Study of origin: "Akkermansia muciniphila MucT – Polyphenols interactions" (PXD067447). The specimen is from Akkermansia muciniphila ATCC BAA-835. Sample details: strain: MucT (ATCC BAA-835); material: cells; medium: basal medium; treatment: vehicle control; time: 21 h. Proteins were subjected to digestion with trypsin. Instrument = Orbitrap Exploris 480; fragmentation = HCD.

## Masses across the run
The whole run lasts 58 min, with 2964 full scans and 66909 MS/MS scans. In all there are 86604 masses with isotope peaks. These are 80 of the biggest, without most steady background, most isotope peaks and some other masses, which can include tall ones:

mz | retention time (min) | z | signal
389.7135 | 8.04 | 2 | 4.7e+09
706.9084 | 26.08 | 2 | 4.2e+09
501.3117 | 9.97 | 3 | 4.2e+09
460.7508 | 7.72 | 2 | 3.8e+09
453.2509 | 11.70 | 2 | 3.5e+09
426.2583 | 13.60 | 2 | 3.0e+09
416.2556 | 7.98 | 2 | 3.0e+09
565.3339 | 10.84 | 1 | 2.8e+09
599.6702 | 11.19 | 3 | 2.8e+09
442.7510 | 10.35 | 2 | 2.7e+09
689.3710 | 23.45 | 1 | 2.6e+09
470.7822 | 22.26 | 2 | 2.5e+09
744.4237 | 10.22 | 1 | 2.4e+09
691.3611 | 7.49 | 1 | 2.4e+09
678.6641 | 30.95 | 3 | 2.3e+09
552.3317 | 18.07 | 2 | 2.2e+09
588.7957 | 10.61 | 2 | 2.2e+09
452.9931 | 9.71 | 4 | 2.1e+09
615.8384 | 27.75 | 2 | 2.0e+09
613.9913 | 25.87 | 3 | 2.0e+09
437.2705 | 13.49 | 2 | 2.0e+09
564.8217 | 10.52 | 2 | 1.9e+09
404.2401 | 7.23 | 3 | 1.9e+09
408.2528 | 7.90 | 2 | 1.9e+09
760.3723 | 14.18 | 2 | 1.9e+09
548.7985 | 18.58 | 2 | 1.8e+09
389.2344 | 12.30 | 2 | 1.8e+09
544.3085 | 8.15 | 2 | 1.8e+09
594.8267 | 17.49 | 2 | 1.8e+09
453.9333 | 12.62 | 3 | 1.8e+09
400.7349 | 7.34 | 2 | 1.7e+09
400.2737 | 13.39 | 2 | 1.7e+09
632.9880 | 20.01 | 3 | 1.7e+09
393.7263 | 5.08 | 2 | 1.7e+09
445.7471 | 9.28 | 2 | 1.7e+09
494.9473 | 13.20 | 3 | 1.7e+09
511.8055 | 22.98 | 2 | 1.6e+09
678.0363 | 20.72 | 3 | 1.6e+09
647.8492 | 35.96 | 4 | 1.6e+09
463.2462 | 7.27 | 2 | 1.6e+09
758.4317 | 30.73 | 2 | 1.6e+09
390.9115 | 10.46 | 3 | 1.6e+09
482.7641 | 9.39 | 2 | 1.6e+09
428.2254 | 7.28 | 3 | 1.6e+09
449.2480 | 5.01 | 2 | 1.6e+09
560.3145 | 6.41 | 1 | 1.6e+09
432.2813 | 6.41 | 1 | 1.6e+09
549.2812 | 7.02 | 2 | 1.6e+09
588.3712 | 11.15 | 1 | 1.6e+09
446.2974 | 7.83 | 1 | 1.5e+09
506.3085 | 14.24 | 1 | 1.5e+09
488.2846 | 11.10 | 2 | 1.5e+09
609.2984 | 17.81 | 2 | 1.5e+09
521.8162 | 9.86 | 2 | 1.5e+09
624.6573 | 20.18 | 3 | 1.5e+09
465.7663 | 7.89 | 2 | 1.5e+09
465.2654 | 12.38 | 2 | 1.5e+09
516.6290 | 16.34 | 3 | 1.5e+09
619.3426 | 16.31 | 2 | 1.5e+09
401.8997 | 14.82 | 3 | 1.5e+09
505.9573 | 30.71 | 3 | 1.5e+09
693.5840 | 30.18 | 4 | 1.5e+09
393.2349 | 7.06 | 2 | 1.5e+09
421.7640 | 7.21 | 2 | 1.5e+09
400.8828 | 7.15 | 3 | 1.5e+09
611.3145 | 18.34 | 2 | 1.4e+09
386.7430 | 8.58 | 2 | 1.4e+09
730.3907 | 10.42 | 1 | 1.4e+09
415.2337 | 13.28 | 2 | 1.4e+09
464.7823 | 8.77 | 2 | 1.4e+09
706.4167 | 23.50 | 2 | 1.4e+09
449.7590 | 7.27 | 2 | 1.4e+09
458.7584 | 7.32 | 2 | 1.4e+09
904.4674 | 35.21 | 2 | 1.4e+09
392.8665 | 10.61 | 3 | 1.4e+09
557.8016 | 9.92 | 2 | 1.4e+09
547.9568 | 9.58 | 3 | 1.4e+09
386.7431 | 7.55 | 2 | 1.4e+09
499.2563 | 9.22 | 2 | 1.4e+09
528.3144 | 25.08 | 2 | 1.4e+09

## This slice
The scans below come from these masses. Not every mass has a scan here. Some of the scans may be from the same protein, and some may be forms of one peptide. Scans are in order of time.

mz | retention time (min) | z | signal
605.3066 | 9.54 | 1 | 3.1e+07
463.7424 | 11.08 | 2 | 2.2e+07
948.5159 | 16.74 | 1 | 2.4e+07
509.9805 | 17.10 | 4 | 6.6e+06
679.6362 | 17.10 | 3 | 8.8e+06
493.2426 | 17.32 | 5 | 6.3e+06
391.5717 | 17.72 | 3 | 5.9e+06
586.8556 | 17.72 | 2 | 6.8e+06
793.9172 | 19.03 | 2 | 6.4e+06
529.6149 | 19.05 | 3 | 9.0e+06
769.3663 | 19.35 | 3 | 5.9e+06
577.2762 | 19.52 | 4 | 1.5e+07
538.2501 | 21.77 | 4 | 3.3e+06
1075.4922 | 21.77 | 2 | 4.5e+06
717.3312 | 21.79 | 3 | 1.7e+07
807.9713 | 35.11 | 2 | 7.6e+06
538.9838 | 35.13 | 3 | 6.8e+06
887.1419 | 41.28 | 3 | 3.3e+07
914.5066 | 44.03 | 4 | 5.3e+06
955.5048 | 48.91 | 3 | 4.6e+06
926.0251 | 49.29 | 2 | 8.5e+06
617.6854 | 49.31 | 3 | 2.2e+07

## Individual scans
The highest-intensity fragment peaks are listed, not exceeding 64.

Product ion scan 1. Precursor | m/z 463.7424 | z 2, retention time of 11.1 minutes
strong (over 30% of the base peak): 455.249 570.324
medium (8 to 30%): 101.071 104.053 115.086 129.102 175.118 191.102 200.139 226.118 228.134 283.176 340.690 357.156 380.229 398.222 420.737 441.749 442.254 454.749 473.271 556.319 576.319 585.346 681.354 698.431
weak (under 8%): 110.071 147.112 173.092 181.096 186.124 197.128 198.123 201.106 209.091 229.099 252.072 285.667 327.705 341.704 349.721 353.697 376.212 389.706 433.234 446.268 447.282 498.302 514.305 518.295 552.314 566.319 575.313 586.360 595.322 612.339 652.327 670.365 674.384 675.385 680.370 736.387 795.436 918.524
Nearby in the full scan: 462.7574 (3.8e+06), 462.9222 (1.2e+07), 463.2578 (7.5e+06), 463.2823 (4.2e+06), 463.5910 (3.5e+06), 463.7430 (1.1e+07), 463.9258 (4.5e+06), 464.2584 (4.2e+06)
Putative IDs:
* MPQPPGKTA, probability 0.99
Peak identities: 101.071 Imm-Q, 104.053 Imm-M, 173.092 y(2)-H2O, 191.102 y(2), 201.106 a(2), 228.134 y(5)-H2O²⁺, 229.099 b(2), 283.176 int(PGK), 285.667 y(6)²⁺, 340.690 y(7)-H2O²⁺, 357.156 b(3), 376.212 y(4), 380.229 int(PPGK), 389.706 y(8)-NH3²⁺, 398.222 y(8)²⁺, 473.271 y(5), 552.314 y(6)-H2O, 570.324 y(6), 680.370 y(7)-H2O, 681.354 y(7)-NH3, 736.387 b(7), 795.436 y(8)

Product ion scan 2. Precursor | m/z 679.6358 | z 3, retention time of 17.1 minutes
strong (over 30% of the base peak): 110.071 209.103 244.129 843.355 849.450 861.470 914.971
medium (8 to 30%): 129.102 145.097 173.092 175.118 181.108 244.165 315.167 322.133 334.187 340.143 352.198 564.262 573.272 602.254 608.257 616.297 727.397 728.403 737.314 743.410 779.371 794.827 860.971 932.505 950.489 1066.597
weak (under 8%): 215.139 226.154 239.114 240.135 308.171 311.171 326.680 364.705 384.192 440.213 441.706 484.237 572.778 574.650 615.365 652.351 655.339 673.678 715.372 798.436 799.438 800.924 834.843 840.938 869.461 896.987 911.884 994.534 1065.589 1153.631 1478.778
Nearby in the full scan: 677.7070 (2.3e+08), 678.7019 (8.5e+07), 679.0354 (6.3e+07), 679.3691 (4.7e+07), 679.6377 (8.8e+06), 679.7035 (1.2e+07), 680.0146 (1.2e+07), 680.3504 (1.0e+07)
Putative IDs:
* LTHPDAFEEDDDSYARR, probability 0.99
Peak identities: 110.071 Imm-H, 175.118 y(1), 215.139 b(2), 326.680 y(5)²⁺, 334.187 b(3)-H2O, 352.198 b(3), 384.192 y(6)²⁺, 441.706 y(7)²⁺, 608.257 y(15)³⁺, 652.351 y(5), 737.314 y(12)²⁺, 794.827 y(13)²⁺, 834.843 y(14)-NH3²⁺, 843.355 y(14)²⁺, 911.884 y(15)²⁺
Probably mixed in: TAAAPAAAEKSPVAAPESAVPK, charge 3, m/z 678.70; its peaks: 173.092 b(2), 244.129 b(3), 244.165 y(2), 315.167 b(4), 727.397 y(7), 798.436 y(8), 1065.589 y(11)

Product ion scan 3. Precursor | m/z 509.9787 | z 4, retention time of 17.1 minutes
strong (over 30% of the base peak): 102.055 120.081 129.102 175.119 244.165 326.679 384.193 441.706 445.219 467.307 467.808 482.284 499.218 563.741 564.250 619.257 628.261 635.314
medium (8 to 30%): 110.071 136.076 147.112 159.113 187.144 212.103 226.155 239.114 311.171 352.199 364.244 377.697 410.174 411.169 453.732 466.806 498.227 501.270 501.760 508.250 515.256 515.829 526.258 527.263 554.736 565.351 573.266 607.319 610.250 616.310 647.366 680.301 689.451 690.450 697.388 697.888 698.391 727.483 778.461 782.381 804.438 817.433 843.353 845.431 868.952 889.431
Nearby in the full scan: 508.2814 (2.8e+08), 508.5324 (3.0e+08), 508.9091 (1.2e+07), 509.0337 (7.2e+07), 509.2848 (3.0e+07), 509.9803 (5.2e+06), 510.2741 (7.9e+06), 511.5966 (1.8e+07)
Same neutral mass as scan 2, in a different charge state and at about the same time. The peaks in common include that scan's b(3), y(1), y(5)²⁺, y(6)²⁺, y(7)²⁺ and y(14)²⁺.
Putative IDs:
* LTHPDAFEEDDDSYARR, probability 0.99
Peak identities: 102.055 Imm-E, 110.071 Imm-H, 120.081 Imm-F, 136.076 Imm-Y, 175.119 y(1), 187.144 a(2), 239.114 int(TH), 326.679 y(5)²⁺, 352.199 b(3), 384.193 y(6)²⁺, 441.706 y(7)²⁺, 499.218 y(8)²⁺, 554.736 y(9)-H2O²⁺, 563.741 y(9)²⁺, 607.319 a(6), 619.257 y(10)-H2O²⁺, 628.261 y(10)²⁺, 635.314 b(6), 782.381 b(7), 843.353 y(14)²⁺

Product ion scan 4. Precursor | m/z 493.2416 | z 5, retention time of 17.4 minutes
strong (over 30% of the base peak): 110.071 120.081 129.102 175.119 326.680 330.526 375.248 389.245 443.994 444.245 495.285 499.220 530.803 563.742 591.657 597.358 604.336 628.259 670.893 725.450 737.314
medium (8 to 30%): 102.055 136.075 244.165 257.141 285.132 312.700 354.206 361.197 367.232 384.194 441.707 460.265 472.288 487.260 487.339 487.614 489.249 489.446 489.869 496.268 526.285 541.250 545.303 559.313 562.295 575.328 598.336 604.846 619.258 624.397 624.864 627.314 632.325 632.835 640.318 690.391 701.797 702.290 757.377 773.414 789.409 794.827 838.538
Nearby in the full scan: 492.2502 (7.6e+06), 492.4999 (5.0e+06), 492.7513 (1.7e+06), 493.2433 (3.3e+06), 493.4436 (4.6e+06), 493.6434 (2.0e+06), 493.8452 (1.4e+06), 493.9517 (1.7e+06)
Relative to scan 3, this peptide measures about 425.29 Da heavier. The peaks in common include that scan's y(1), y(5)²⁺, y(6)²⁺, y(7)²⁺, y(8)²⁺, y(9)²⁺ and y(10)²⁺.
Putative IDs:
* RLRLTHPDAFEEDDDSYARR, probability 0.99
Peak identities: 102.055 Imm-E, 110.071 Imm-H, 120.081 Imm-F, 136.075 Imm-Y, 175.119 y(1), 326.680 y(5)²⁺, 330.526 b(8)³⁺, 354.206 b(9)³⁺, 384.194 y(6)²⁺, 389.245 b(6)²⁺, 441.707 y(7)²⁺, 495.285 b(8)²⁺, 499.220 y(8)²⁺, 530.803 b(9)²⁺, 563.742 y(9)²⁺, 604.336 b(10)²⁺, 619.258 y(10)-H2O²⁺, 628.259 y(10)²⁺, 701.797 y(11)²⁺, 737.314 y(12)²⁺, 794.827 y(13)²⁺

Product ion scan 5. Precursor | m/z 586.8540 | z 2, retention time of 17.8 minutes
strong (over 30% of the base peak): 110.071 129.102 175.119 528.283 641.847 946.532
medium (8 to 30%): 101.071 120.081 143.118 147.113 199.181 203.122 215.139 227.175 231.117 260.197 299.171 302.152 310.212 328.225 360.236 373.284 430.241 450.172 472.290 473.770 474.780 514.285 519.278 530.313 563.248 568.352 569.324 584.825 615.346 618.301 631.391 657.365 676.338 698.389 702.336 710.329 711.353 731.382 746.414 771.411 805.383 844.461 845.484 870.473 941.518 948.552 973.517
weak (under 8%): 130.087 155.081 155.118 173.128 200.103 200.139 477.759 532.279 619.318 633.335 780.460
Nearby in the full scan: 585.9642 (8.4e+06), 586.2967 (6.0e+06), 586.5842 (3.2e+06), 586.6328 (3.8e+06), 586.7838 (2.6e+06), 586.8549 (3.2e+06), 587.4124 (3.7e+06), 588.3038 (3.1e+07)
Putative IDs:
* ILTVDSIQKR, probability 0.99
Peak identities: 101.071 Imm-Q, 175.119 y(1), 199.181 a(2), 227.175 b(2), 310.212 b(3)-H2O, 328.225 b(3), 473.770 y(8)²⁺, 530.313 y(9)²⁺, 631.391 y(5), 746.414 y(6), 845.484 y(7), 946.532 y(8)

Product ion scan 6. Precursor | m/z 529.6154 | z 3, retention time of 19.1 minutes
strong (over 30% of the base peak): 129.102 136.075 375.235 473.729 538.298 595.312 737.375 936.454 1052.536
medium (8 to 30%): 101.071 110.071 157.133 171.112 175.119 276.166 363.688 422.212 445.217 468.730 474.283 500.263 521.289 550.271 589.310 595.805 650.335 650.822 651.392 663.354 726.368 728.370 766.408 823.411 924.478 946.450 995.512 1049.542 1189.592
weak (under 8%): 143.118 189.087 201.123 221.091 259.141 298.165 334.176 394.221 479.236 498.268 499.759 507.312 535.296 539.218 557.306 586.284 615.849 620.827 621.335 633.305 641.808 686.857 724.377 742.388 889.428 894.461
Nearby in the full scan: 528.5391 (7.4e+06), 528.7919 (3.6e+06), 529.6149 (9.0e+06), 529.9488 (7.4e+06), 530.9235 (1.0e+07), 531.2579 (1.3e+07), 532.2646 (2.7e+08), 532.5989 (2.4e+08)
Putative IDs:
* IGVQHGATGDIYVTR, probability 0.99
Peak identities: 101.071 Imm-Q, 110.071 Imm-H, 136.075 Imm-Y, 143.118 a(2), 171.112 b(2), 175.119 y(1), 201.123 int(VT), 259.141 y(2)-NH3, 276.166 y(2), 375.235 y(3), 422.212 int(GVQH), 468.730 b(10)²⁺, 535.296 b(5), 538.298 y(4), 650.822 y(12)-NH3²⁺, 663.354 b(7), 728.370 y(14)-H2O²⁺, 737.375 y(14)²⁺, 766.408 y(6), 924.478 y(8), 936.454 b(10), 995.512 y(9), 1049.542 b(11), 1052.536 y(10), 1189.592 y(11)

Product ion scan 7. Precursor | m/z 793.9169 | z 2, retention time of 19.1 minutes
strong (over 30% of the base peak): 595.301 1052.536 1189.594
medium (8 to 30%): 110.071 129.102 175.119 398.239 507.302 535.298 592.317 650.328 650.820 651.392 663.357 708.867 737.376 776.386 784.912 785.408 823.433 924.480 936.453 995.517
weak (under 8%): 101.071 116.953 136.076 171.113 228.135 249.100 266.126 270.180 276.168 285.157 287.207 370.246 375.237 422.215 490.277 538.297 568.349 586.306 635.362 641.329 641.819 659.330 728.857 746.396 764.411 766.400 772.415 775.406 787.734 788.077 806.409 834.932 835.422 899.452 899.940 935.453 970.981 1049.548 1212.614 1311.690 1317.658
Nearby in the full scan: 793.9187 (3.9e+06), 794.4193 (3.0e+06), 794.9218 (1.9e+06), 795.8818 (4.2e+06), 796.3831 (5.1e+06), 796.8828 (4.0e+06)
Same neutral mass as scan 6, in a different charge state and at about the same time. Shared peaks include scan 6's y(3), y(4), y(6), y(8), y(9), y(10), y(11) and y(14)²⁺.
Putative IDs:
* IGVQHGATGDIYVTR, probability 0.99
Peak identities: 101.071 Imm-Q, 110.071 Imm-H, 136.076 Imm-Y, 171.113 b(2), 175.119 y(1), 228.135 int(VQ), 266.126 int(QH), 270.180 b(3), 276.168 y(2), 285.157 int(GVQ), 370.246 a(4), 375.237 y(3), 398.239 b(4), 422.215 int(GVQH), 507.302 a(5), 535.298 b(5), 538.297 y(4), 586.306 y(11)-H2O²⁺, 592.317 b(6), 595.301 y(11)²⁺, 635.362 a(7), 650.328 y(12)-H2O²⁺, 650.820 y(12)-NH3²⁺, 651.392 y(5), 659.330 y(12)²⁺, 663.357 b(7), 708.867 y(13)²⁺, 728.857 y(14)-NH3²⁺, 737.376 y(14)²⁺, 746.396 b(8)-H2O, 764.411 b(8), 766.400 y(6), 784.912 parent-H2O²⁺, 785.408 parent-NH3²⁺, 806.409 y(7)-NH3, 823.433 y(7), 924.480 y(8), 936.453 b(10), 995.517 y(9), 1049.548 b(11), 1052.536 y(10), 1189.594 y(11), 1212.614 b(12), 1311.690 b(13), 1317.658 y(12)

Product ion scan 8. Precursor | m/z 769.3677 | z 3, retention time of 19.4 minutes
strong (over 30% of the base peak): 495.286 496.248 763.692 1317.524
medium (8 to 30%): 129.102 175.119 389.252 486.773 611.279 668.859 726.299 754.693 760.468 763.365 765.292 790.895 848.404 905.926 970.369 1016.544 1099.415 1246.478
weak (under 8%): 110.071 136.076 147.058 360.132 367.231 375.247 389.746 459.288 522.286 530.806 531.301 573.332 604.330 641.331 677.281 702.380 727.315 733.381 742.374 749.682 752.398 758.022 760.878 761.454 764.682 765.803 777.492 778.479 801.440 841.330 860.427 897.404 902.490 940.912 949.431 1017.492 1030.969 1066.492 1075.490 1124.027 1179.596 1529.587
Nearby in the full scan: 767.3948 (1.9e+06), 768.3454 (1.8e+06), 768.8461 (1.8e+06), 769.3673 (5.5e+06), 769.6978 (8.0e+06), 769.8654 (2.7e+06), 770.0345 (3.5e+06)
Against scan 4, this peptide measures about 156.09 Da lighter. Recurring here: scan 4's b(6)²⁺, b(8)²⁺, b(9)²⁺, b(10)²⁺ and y(1).
Putative IDs:
* RLRLTHPDAFEEDDDSYAR, probability 0.99
Peak identities: 110.071 Imm-H, 136.076 Imm-Y, 175.119 y(1), 389.252 b(6)²⁺, 486.773 b(8)-NH3²⁺, 495.286 b(8)²⁺, 496.248 y(4), 522.286 b(9)-NH3²⁺, 530.806 b(9)²⁺, 604.330 b(10)²⁺, 611.279 y(5), 668.859 b(11)²⁺, 726.299 y(6), 733.381 b(12)²⁺, 760.468 b(6)-NH3, 763.365 parent-H2O³⁺, 763.692 parent-NH3³⁺, 765.292 y(13)²⁺, 777.492 b(6), 790.895 b(13)²⁺, 841.330 y(7), 848.404 b(14)²⁺, 897.404 b(15)-NH3²⁺, 905.926 b(15)²⁺, 940.912 y(16)²⁺, 949.431 b(16)²⁺, 970.369 y(8), 1030.969 b(17)²⁺, 1066.492 b(18)²⁺, 1075.490 y(18)²⁺, 1099.415 y(9), 1246.478 y(10), 1317.524 y(11), 1529.587 y(13)

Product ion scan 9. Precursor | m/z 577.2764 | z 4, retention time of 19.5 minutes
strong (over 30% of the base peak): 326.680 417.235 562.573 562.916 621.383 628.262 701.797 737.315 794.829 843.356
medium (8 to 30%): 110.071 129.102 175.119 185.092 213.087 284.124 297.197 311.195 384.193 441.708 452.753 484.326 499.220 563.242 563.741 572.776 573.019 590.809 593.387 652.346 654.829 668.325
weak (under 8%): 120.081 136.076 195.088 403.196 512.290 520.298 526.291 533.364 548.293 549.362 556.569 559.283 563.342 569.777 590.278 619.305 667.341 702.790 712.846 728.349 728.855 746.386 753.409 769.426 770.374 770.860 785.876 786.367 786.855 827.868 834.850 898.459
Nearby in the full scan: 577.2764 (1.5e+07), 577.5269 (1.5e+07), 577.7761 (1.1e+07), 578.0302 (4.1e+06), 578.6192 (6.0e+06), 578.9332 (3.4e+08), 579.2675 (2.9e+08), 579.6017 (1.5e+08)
Against scan 4, the neutral mass is about 156.10 Da lighter. Shared peaks include scan 4's y(6)²⁺, y(7)²⁺, y(8)²⁺, y(9)²⁺, y(10)²⁺, y(11)²⁺, y(12)²⁺ and y(13)²⁺. Moved by the same mass, divided by the ion's charge: scan 4's b(6)²⁺ to 311.195 (b(5)²⁺ here), b(8)²⁺ to 417.235 (b(7)²⁺ here), b(9)²⁺ to 452.753 (b(8)²⁺ here), b(10)²⁺ to 526.291 (b(9)²⁺ here).
Putative IDs:
* LRLTHPDAFEEDDDSYARR, probability 0.99
Peak identities: 110.071 Imm-H, 120.081 Imm-F, 136.076 Imm-Y, 175.119 y(1), 185.092 int(PD-CO), 213.087 int(PD), 284.124 int(PDA), 311.195 b(5)²⁺, 326.680 y(5)²⁺, 384.193 y(6)²⁺, 417.235 b(7)²⁺, 441.708 y(7)²⁺, 452.753 b(8)²⁺, 484.326 b(4), 499.220 y(8)²⁺, 526.291 b(9)²⁺, 548.293 y(4)-NH3, 562.573 y(14)³⁺, 563.741 y(9)²⁺, 572.776 parent-H2O⁴⁺, 573.019 parent-NH3⁴⁺, 590.809 b(10)²⁺, 593.387 a(5), 621.383 b(5), 628.262 y(10)²⁺, 652.346 y(5), 701.797 y(11)²⁺, 712.846 b(12)²⁺, 737.315 y(12)²⁺, 794.829 y(13)²⁺, 827.868 b(14)²⁺, 834.850 y(14)-NH3²⁺, 843.356 y(14)²⁺

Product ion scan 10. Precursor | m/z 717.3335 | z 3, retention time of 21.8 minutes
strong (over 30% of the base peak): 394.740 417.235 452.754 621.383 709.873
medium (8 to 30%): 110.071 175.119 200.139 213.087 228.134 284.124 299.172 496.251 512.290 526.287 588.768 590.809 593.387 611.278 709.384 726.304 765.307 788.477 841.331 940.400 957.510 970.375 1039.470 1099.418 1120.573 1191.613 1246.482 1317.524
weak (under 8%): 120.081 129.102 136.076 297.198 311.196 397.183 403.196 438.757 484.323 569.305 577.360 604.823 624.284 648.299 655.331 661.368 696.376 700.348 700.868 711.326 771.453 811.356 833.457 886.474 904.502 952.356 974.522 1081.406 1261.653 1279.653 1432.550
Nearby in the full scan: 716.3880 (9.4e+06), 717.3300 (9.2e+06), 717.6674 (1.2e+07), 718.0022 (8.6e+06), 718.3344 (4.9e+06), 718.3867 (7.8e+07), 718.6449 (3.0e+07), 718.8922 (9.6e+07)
Compared with scan 9, this peptide measures about 156.10 Da lighter. The peaks in common include that scan's b(4), b(5), b(5)²⁺, b(7)²⁺, b(8)²⁺, b(9)²⁺, b(10)²⁺ and y(1). Shifted by that mass, divided by the ion's charge: scan 9's y(5) to 496.251 (y(4) here), y(14)²⁺ to 765.307 (y(13)²⁺ here).
Putative IDs:
* LRLTHPDAFEEDDDSYAR, probability 0.99
Peak identities: 110.071 Imm-H, 120.081 Imm-F, 136.076 Imm-Y, 175.119 y(1), 213.087 int(PD), 284.124 int(PDA), 311.196 b(5)²⁺, 417.235 b(7)²⁺, 452.754 b(8)²⁺, 484.323 b(4), 496.251 y(4), 526.287 b(9)²⁺, 590.809 b(10)²⁺, 593.387 a(5), 611.278 y(5), 621.383 b(5), 655.331 b(11)²⁺, 711.326 parent-H2O³⁺, 726.304 y(6), 765.307 y(13)²⁺, 833.457 b(7), 841.331 y(7), 904.502 b(8), 952.356 y(8)-H2O, 970.375 y(8), 1081.406 y(9)-H2O, 1099.418 y(9), 1246.482 y(10), 1317.524 y(11), 1432.550 y(12)

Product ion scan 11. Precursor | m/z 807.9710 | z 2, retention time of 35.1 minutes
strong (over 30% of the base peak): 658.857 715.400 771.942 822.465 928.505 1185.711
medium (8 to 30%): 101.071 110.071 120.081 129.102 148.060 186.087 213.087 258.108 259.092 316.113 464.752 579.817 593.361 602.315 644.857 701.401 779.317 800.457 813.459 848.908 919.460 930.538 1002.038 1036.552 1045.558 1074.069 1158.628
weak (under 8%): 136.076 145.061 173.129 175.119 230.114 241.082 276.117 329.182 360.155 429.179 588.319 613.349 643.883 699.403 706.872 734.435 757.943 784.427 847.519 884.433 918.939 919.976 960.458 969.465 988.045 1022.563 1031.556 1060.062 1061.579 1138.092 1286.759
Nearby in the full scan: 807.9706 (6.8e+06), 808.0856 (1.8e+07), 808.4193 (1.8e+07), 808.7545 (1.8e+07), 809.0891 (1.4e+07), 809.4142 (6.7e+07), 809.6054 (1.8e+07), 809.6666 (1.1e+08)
Putative IDs:
* SIQTPLQLGNFLKR, probability 0.90
Peak identities: 101.071 Imm-Q, 120.081 Imm-F, 173.129 a(2), 175.119 y(1), 329.182 b(3), 593.361 y(10)²⁺, 643.883 y(11)²⁺, 699.403 y(12)-NH3²⁺, 734.435 y(6), 847.519 y(7), 1185.711 y(10), 1286.759 y(11)

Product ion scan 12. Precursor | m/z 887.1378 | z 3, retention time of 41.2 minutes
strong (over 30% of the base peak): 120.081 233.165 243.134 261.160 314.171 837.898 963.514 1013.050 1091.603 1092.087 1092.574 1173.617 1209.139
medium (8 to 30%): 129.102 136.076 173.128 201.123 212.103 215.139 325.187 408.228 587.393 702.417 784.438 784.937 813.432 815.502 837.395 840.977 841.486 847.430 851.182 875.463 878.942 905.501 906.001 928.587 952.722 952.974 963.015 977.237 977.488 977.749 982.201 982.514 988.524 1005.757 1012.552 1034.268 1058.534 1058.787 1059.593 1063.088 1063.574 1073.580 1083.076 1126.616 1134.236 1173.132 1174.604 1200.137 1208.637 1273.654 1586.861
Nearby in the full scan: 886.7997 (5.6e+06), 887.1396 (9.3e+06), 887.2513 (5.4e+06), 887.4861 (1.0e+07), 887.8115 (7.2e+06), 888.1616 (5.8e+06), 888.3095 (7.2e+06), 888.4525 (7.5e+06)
Putative IDs: unknown

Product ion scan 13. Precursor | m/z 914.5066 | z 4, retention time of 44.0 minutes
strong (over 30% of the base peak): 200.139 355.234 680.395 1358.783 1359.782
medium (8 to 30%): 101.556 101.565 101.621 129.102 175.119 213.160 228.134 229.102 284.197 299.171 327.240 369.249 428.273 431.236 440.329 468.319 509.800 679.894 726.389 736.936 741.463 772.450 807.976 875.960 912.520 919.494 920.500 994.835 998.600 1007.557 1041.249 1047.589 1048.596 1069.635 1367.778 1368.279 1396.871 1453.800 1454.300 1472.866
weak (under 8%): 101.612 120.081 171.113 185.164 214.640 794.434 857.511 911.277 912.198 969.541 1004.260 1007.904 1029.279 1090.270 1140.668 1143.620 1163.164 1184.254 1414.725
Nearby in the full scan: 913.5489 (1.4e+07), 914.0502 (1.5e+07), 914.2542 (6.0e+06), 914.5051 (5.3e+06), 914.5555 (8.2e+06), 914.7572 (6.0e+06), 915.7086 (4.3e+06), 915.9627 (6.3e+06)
Putative IDs: unassigned
Several fragments fit a peptide of similar m/z: IVAALPTIKFLLDQGAR, charge 2, m/z 913.55; its peaks: 175.119 y(1), 213.160 b(2), 284.197 b(3), 355.234 b(4), 431.236 y(4), 468.319 b(5), 919.494 y(8), 1047.589 y(9), 1358.783 y(12)

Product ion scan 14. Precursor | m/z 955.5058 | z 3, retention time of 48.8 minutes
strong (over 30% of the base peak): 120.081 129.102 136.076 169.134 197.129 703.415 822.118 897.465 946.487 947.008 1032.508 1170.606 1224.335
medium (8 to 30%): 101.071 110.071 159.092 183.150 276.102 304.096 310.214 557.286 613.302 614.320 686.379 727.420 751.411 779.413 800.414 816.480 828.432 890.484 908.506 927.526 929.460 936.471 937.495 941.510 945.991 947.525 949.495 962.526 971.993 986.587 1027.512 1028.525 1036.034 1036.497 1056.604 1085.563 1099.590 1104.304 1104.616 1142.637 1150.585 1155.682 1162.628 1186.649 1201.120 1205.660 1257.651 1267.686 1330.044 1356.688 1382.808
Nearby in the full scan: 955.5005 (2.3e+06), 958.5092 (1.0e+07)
Putative IDs: no confident match

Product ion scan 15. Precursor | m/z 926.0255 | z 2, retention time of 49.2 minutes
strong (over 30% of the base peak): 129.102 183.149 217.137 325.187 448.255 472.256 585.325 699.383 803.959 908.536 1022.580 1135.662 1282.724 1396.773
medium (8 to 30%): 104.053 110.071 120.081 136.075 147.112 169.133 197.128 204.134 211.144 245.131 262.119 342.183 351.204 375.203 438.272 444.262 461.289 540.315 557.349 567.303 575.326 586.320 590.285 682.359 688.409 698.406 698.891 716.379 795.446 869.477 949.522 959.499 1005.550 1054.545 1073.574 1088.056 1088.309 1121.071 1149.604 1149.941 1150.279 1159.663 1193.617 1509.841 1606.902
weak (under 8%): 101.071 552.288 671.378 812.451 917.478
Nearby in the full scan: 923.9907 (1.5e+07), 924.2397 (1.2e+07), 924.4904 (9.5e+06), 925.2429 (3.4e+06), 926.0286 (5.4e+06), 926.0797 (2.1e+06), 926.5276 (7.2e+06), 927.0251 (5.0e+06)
Putative IDs:
* IMPLNFINPILHPFGK, probability 0.50
* LMPLNFINPILHPFGK, probability 0.50
The I/L forms fit the peaks equally well.
Peak identities for the leading candidate: 104.053 Imm-M, 110.071 Imm-H, 120.081 Imm-F, 129.102 y(1)-H2O, 147.112 y(1), 183.149 int(PL-CO), 204.134 y(2), 211.144 int(PL), 217.137 a(2), 245.131 b(2), 262.119 int(NF), 325.187 int(PLN), 342.183 b(3), 351.204 y(3), 375.203 int(LNF), 438.272 int(INPI), 448.255 y(4), 461.289 int(PILH), 472.256 int(PLNF), 552.288 b(5)-NH3, 698.406 y(6), 698.891 y(12)²⁺, 699.383 int(PLNFIN), 716.379 b(6), 795.446 y(14)-NH3²⁺, 803.959 y(14)²⁺, 869.477 y(15)²⁺, 908.536 y(8), 1005.550 y(9)-NH3, 1022.580 y(9), 1135.662 y(10), 1282.724 y(11), 1396.773 y(12), 1509.841 y(13), 1606.902 y(14)

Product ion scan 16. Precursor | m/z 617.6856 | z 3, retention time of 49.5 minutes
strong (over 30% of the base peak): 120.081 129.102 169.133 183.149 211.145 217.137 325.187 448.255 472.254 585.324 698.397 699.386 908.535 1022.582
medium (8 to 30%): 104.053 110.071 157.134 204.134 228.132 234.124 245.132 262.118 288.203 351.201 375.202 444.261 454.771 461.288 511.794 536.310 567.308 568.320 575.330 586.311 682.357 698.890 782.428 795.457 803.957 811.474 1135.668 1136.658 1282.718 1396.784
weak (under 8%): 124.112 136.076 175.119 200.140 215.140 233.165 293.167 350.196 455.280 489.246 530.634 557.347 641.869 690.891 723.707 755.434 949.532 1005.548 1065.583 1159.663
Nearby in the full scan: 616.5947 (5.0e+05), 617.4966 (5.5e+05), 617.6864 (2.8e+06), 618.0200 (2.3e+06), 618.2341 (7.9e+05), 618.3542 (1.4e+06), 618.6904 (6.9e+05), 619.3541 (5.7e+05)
Putative IDs:
* IMPLNFINPILHPFGK, probability 0.50
* LMPLNFINPILHPFGK, probability 0.50
The I/L forms fit the peaks equally well.
Peak identities for the leading candidate: 104.053 Imm-M, 110.071 Imm-H, 120.081 Imm-F, 129.102 y(1)-H2O, 183.149 int(PL-CO), 200.140 int(LN-CO), 204.134 y(2), 211.145 int(PL), 217.137 a(2), 228.132 int(LN), 234.124 int(NF-CO), 245.132 b(2), 262.118 int(NF), 325.187 int(PLN), 351.201 y(3), 375.202 int(LNF), 448.255 y(4), 454.771 y(8)²⁺, 461.288 int(PILH), 472.254 int(PLNF), 489.246 int(NFIN), 511.794 y(9)²⁺, 536.310 y(14)³⁺, 641.869 y(11)²⁺, 698.397 y(6), 698.890 y(12)²⁺, 699.386 int(PLNFIN), 755.434 y(13)²⁺, 803.957 y(14)²⁺, 811.474 y(7), 908.535 y(8), 1005.548 y(9)-NH3, 1022.582 y(9), 1135.668 y(10), 1282.718 y(11), 1396.784 y(12)

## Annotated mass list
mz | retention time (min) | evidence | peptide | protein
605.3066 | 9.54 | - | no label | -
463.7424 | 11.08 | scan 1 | MPQPPGKTA | def
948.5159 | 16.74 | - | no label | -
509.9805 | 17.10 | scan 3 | LTHPDAFEEDDDSYARR | def
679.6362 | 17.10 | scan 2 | LTHPDAFEEDDDSYARR | def
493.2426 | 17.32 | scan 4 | RLRLTHPDAFEEDDDSYARR | def
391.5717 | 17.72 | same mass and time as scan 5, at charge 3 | ILTVDSIQKR | dnaA
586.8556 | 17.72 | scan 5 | ILTVDSIQKR | dnaA
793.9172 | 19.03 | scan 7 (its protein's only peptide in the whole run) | IGVQHGATGDIYVTR | Putative glutamine transport system permease protein GlnP (B2UKZ5) (rests on one peptide)
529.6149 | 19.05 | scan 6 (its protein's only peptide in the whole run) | IGVQHGATGDIYVTR | Putative glutamine transport system permease protein GlnP (B2UKZ5) (rests on one peptide)
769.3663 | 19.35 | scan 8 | RLRLTHPDAFEEDDDSYAR | def
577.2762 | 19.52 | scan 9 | LRLTHPDAFEEDDDSYARR | def
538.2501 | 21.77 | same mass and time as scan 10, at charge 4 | LRLTHPDAFEEDDDSYAR | def
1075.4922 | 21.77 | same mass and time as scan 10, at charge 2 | LRLTHPDAFEEDDDSYAR | def
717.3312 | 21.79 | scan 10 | LRLTHPDAFEEDDDSYAR | def
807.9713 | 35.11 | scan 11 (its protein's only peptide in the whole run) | SIQTPLQLGNFLKR | Putative cytochrome c (B2URF5) (rests on one peptide)
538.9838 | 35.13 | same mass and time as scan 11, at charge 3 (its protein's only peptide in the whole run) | SIQTPLQLGNFLKR | Putative cytochrome c (B2URF5) (rests on one peptide)
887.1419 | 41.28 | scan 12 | no label | -
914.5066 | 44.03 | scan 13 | no label | -
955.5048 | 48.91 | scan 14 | no label | -
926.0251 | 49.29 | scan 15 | IMPLNFINPILHPFGK (I or L uncertain) | def
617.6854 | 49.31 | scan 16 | IMPLNFINPILHPFGK (I or L uncertain) | def

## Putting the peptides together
- Scans 1, 2, 3, 4, 8, 9, 10, 15 and 16: 7 peptides of Peptide deformylase (def, B2UMC6). These scans cover residues 95-110, 185-204 and 218-226 of its 226 residues.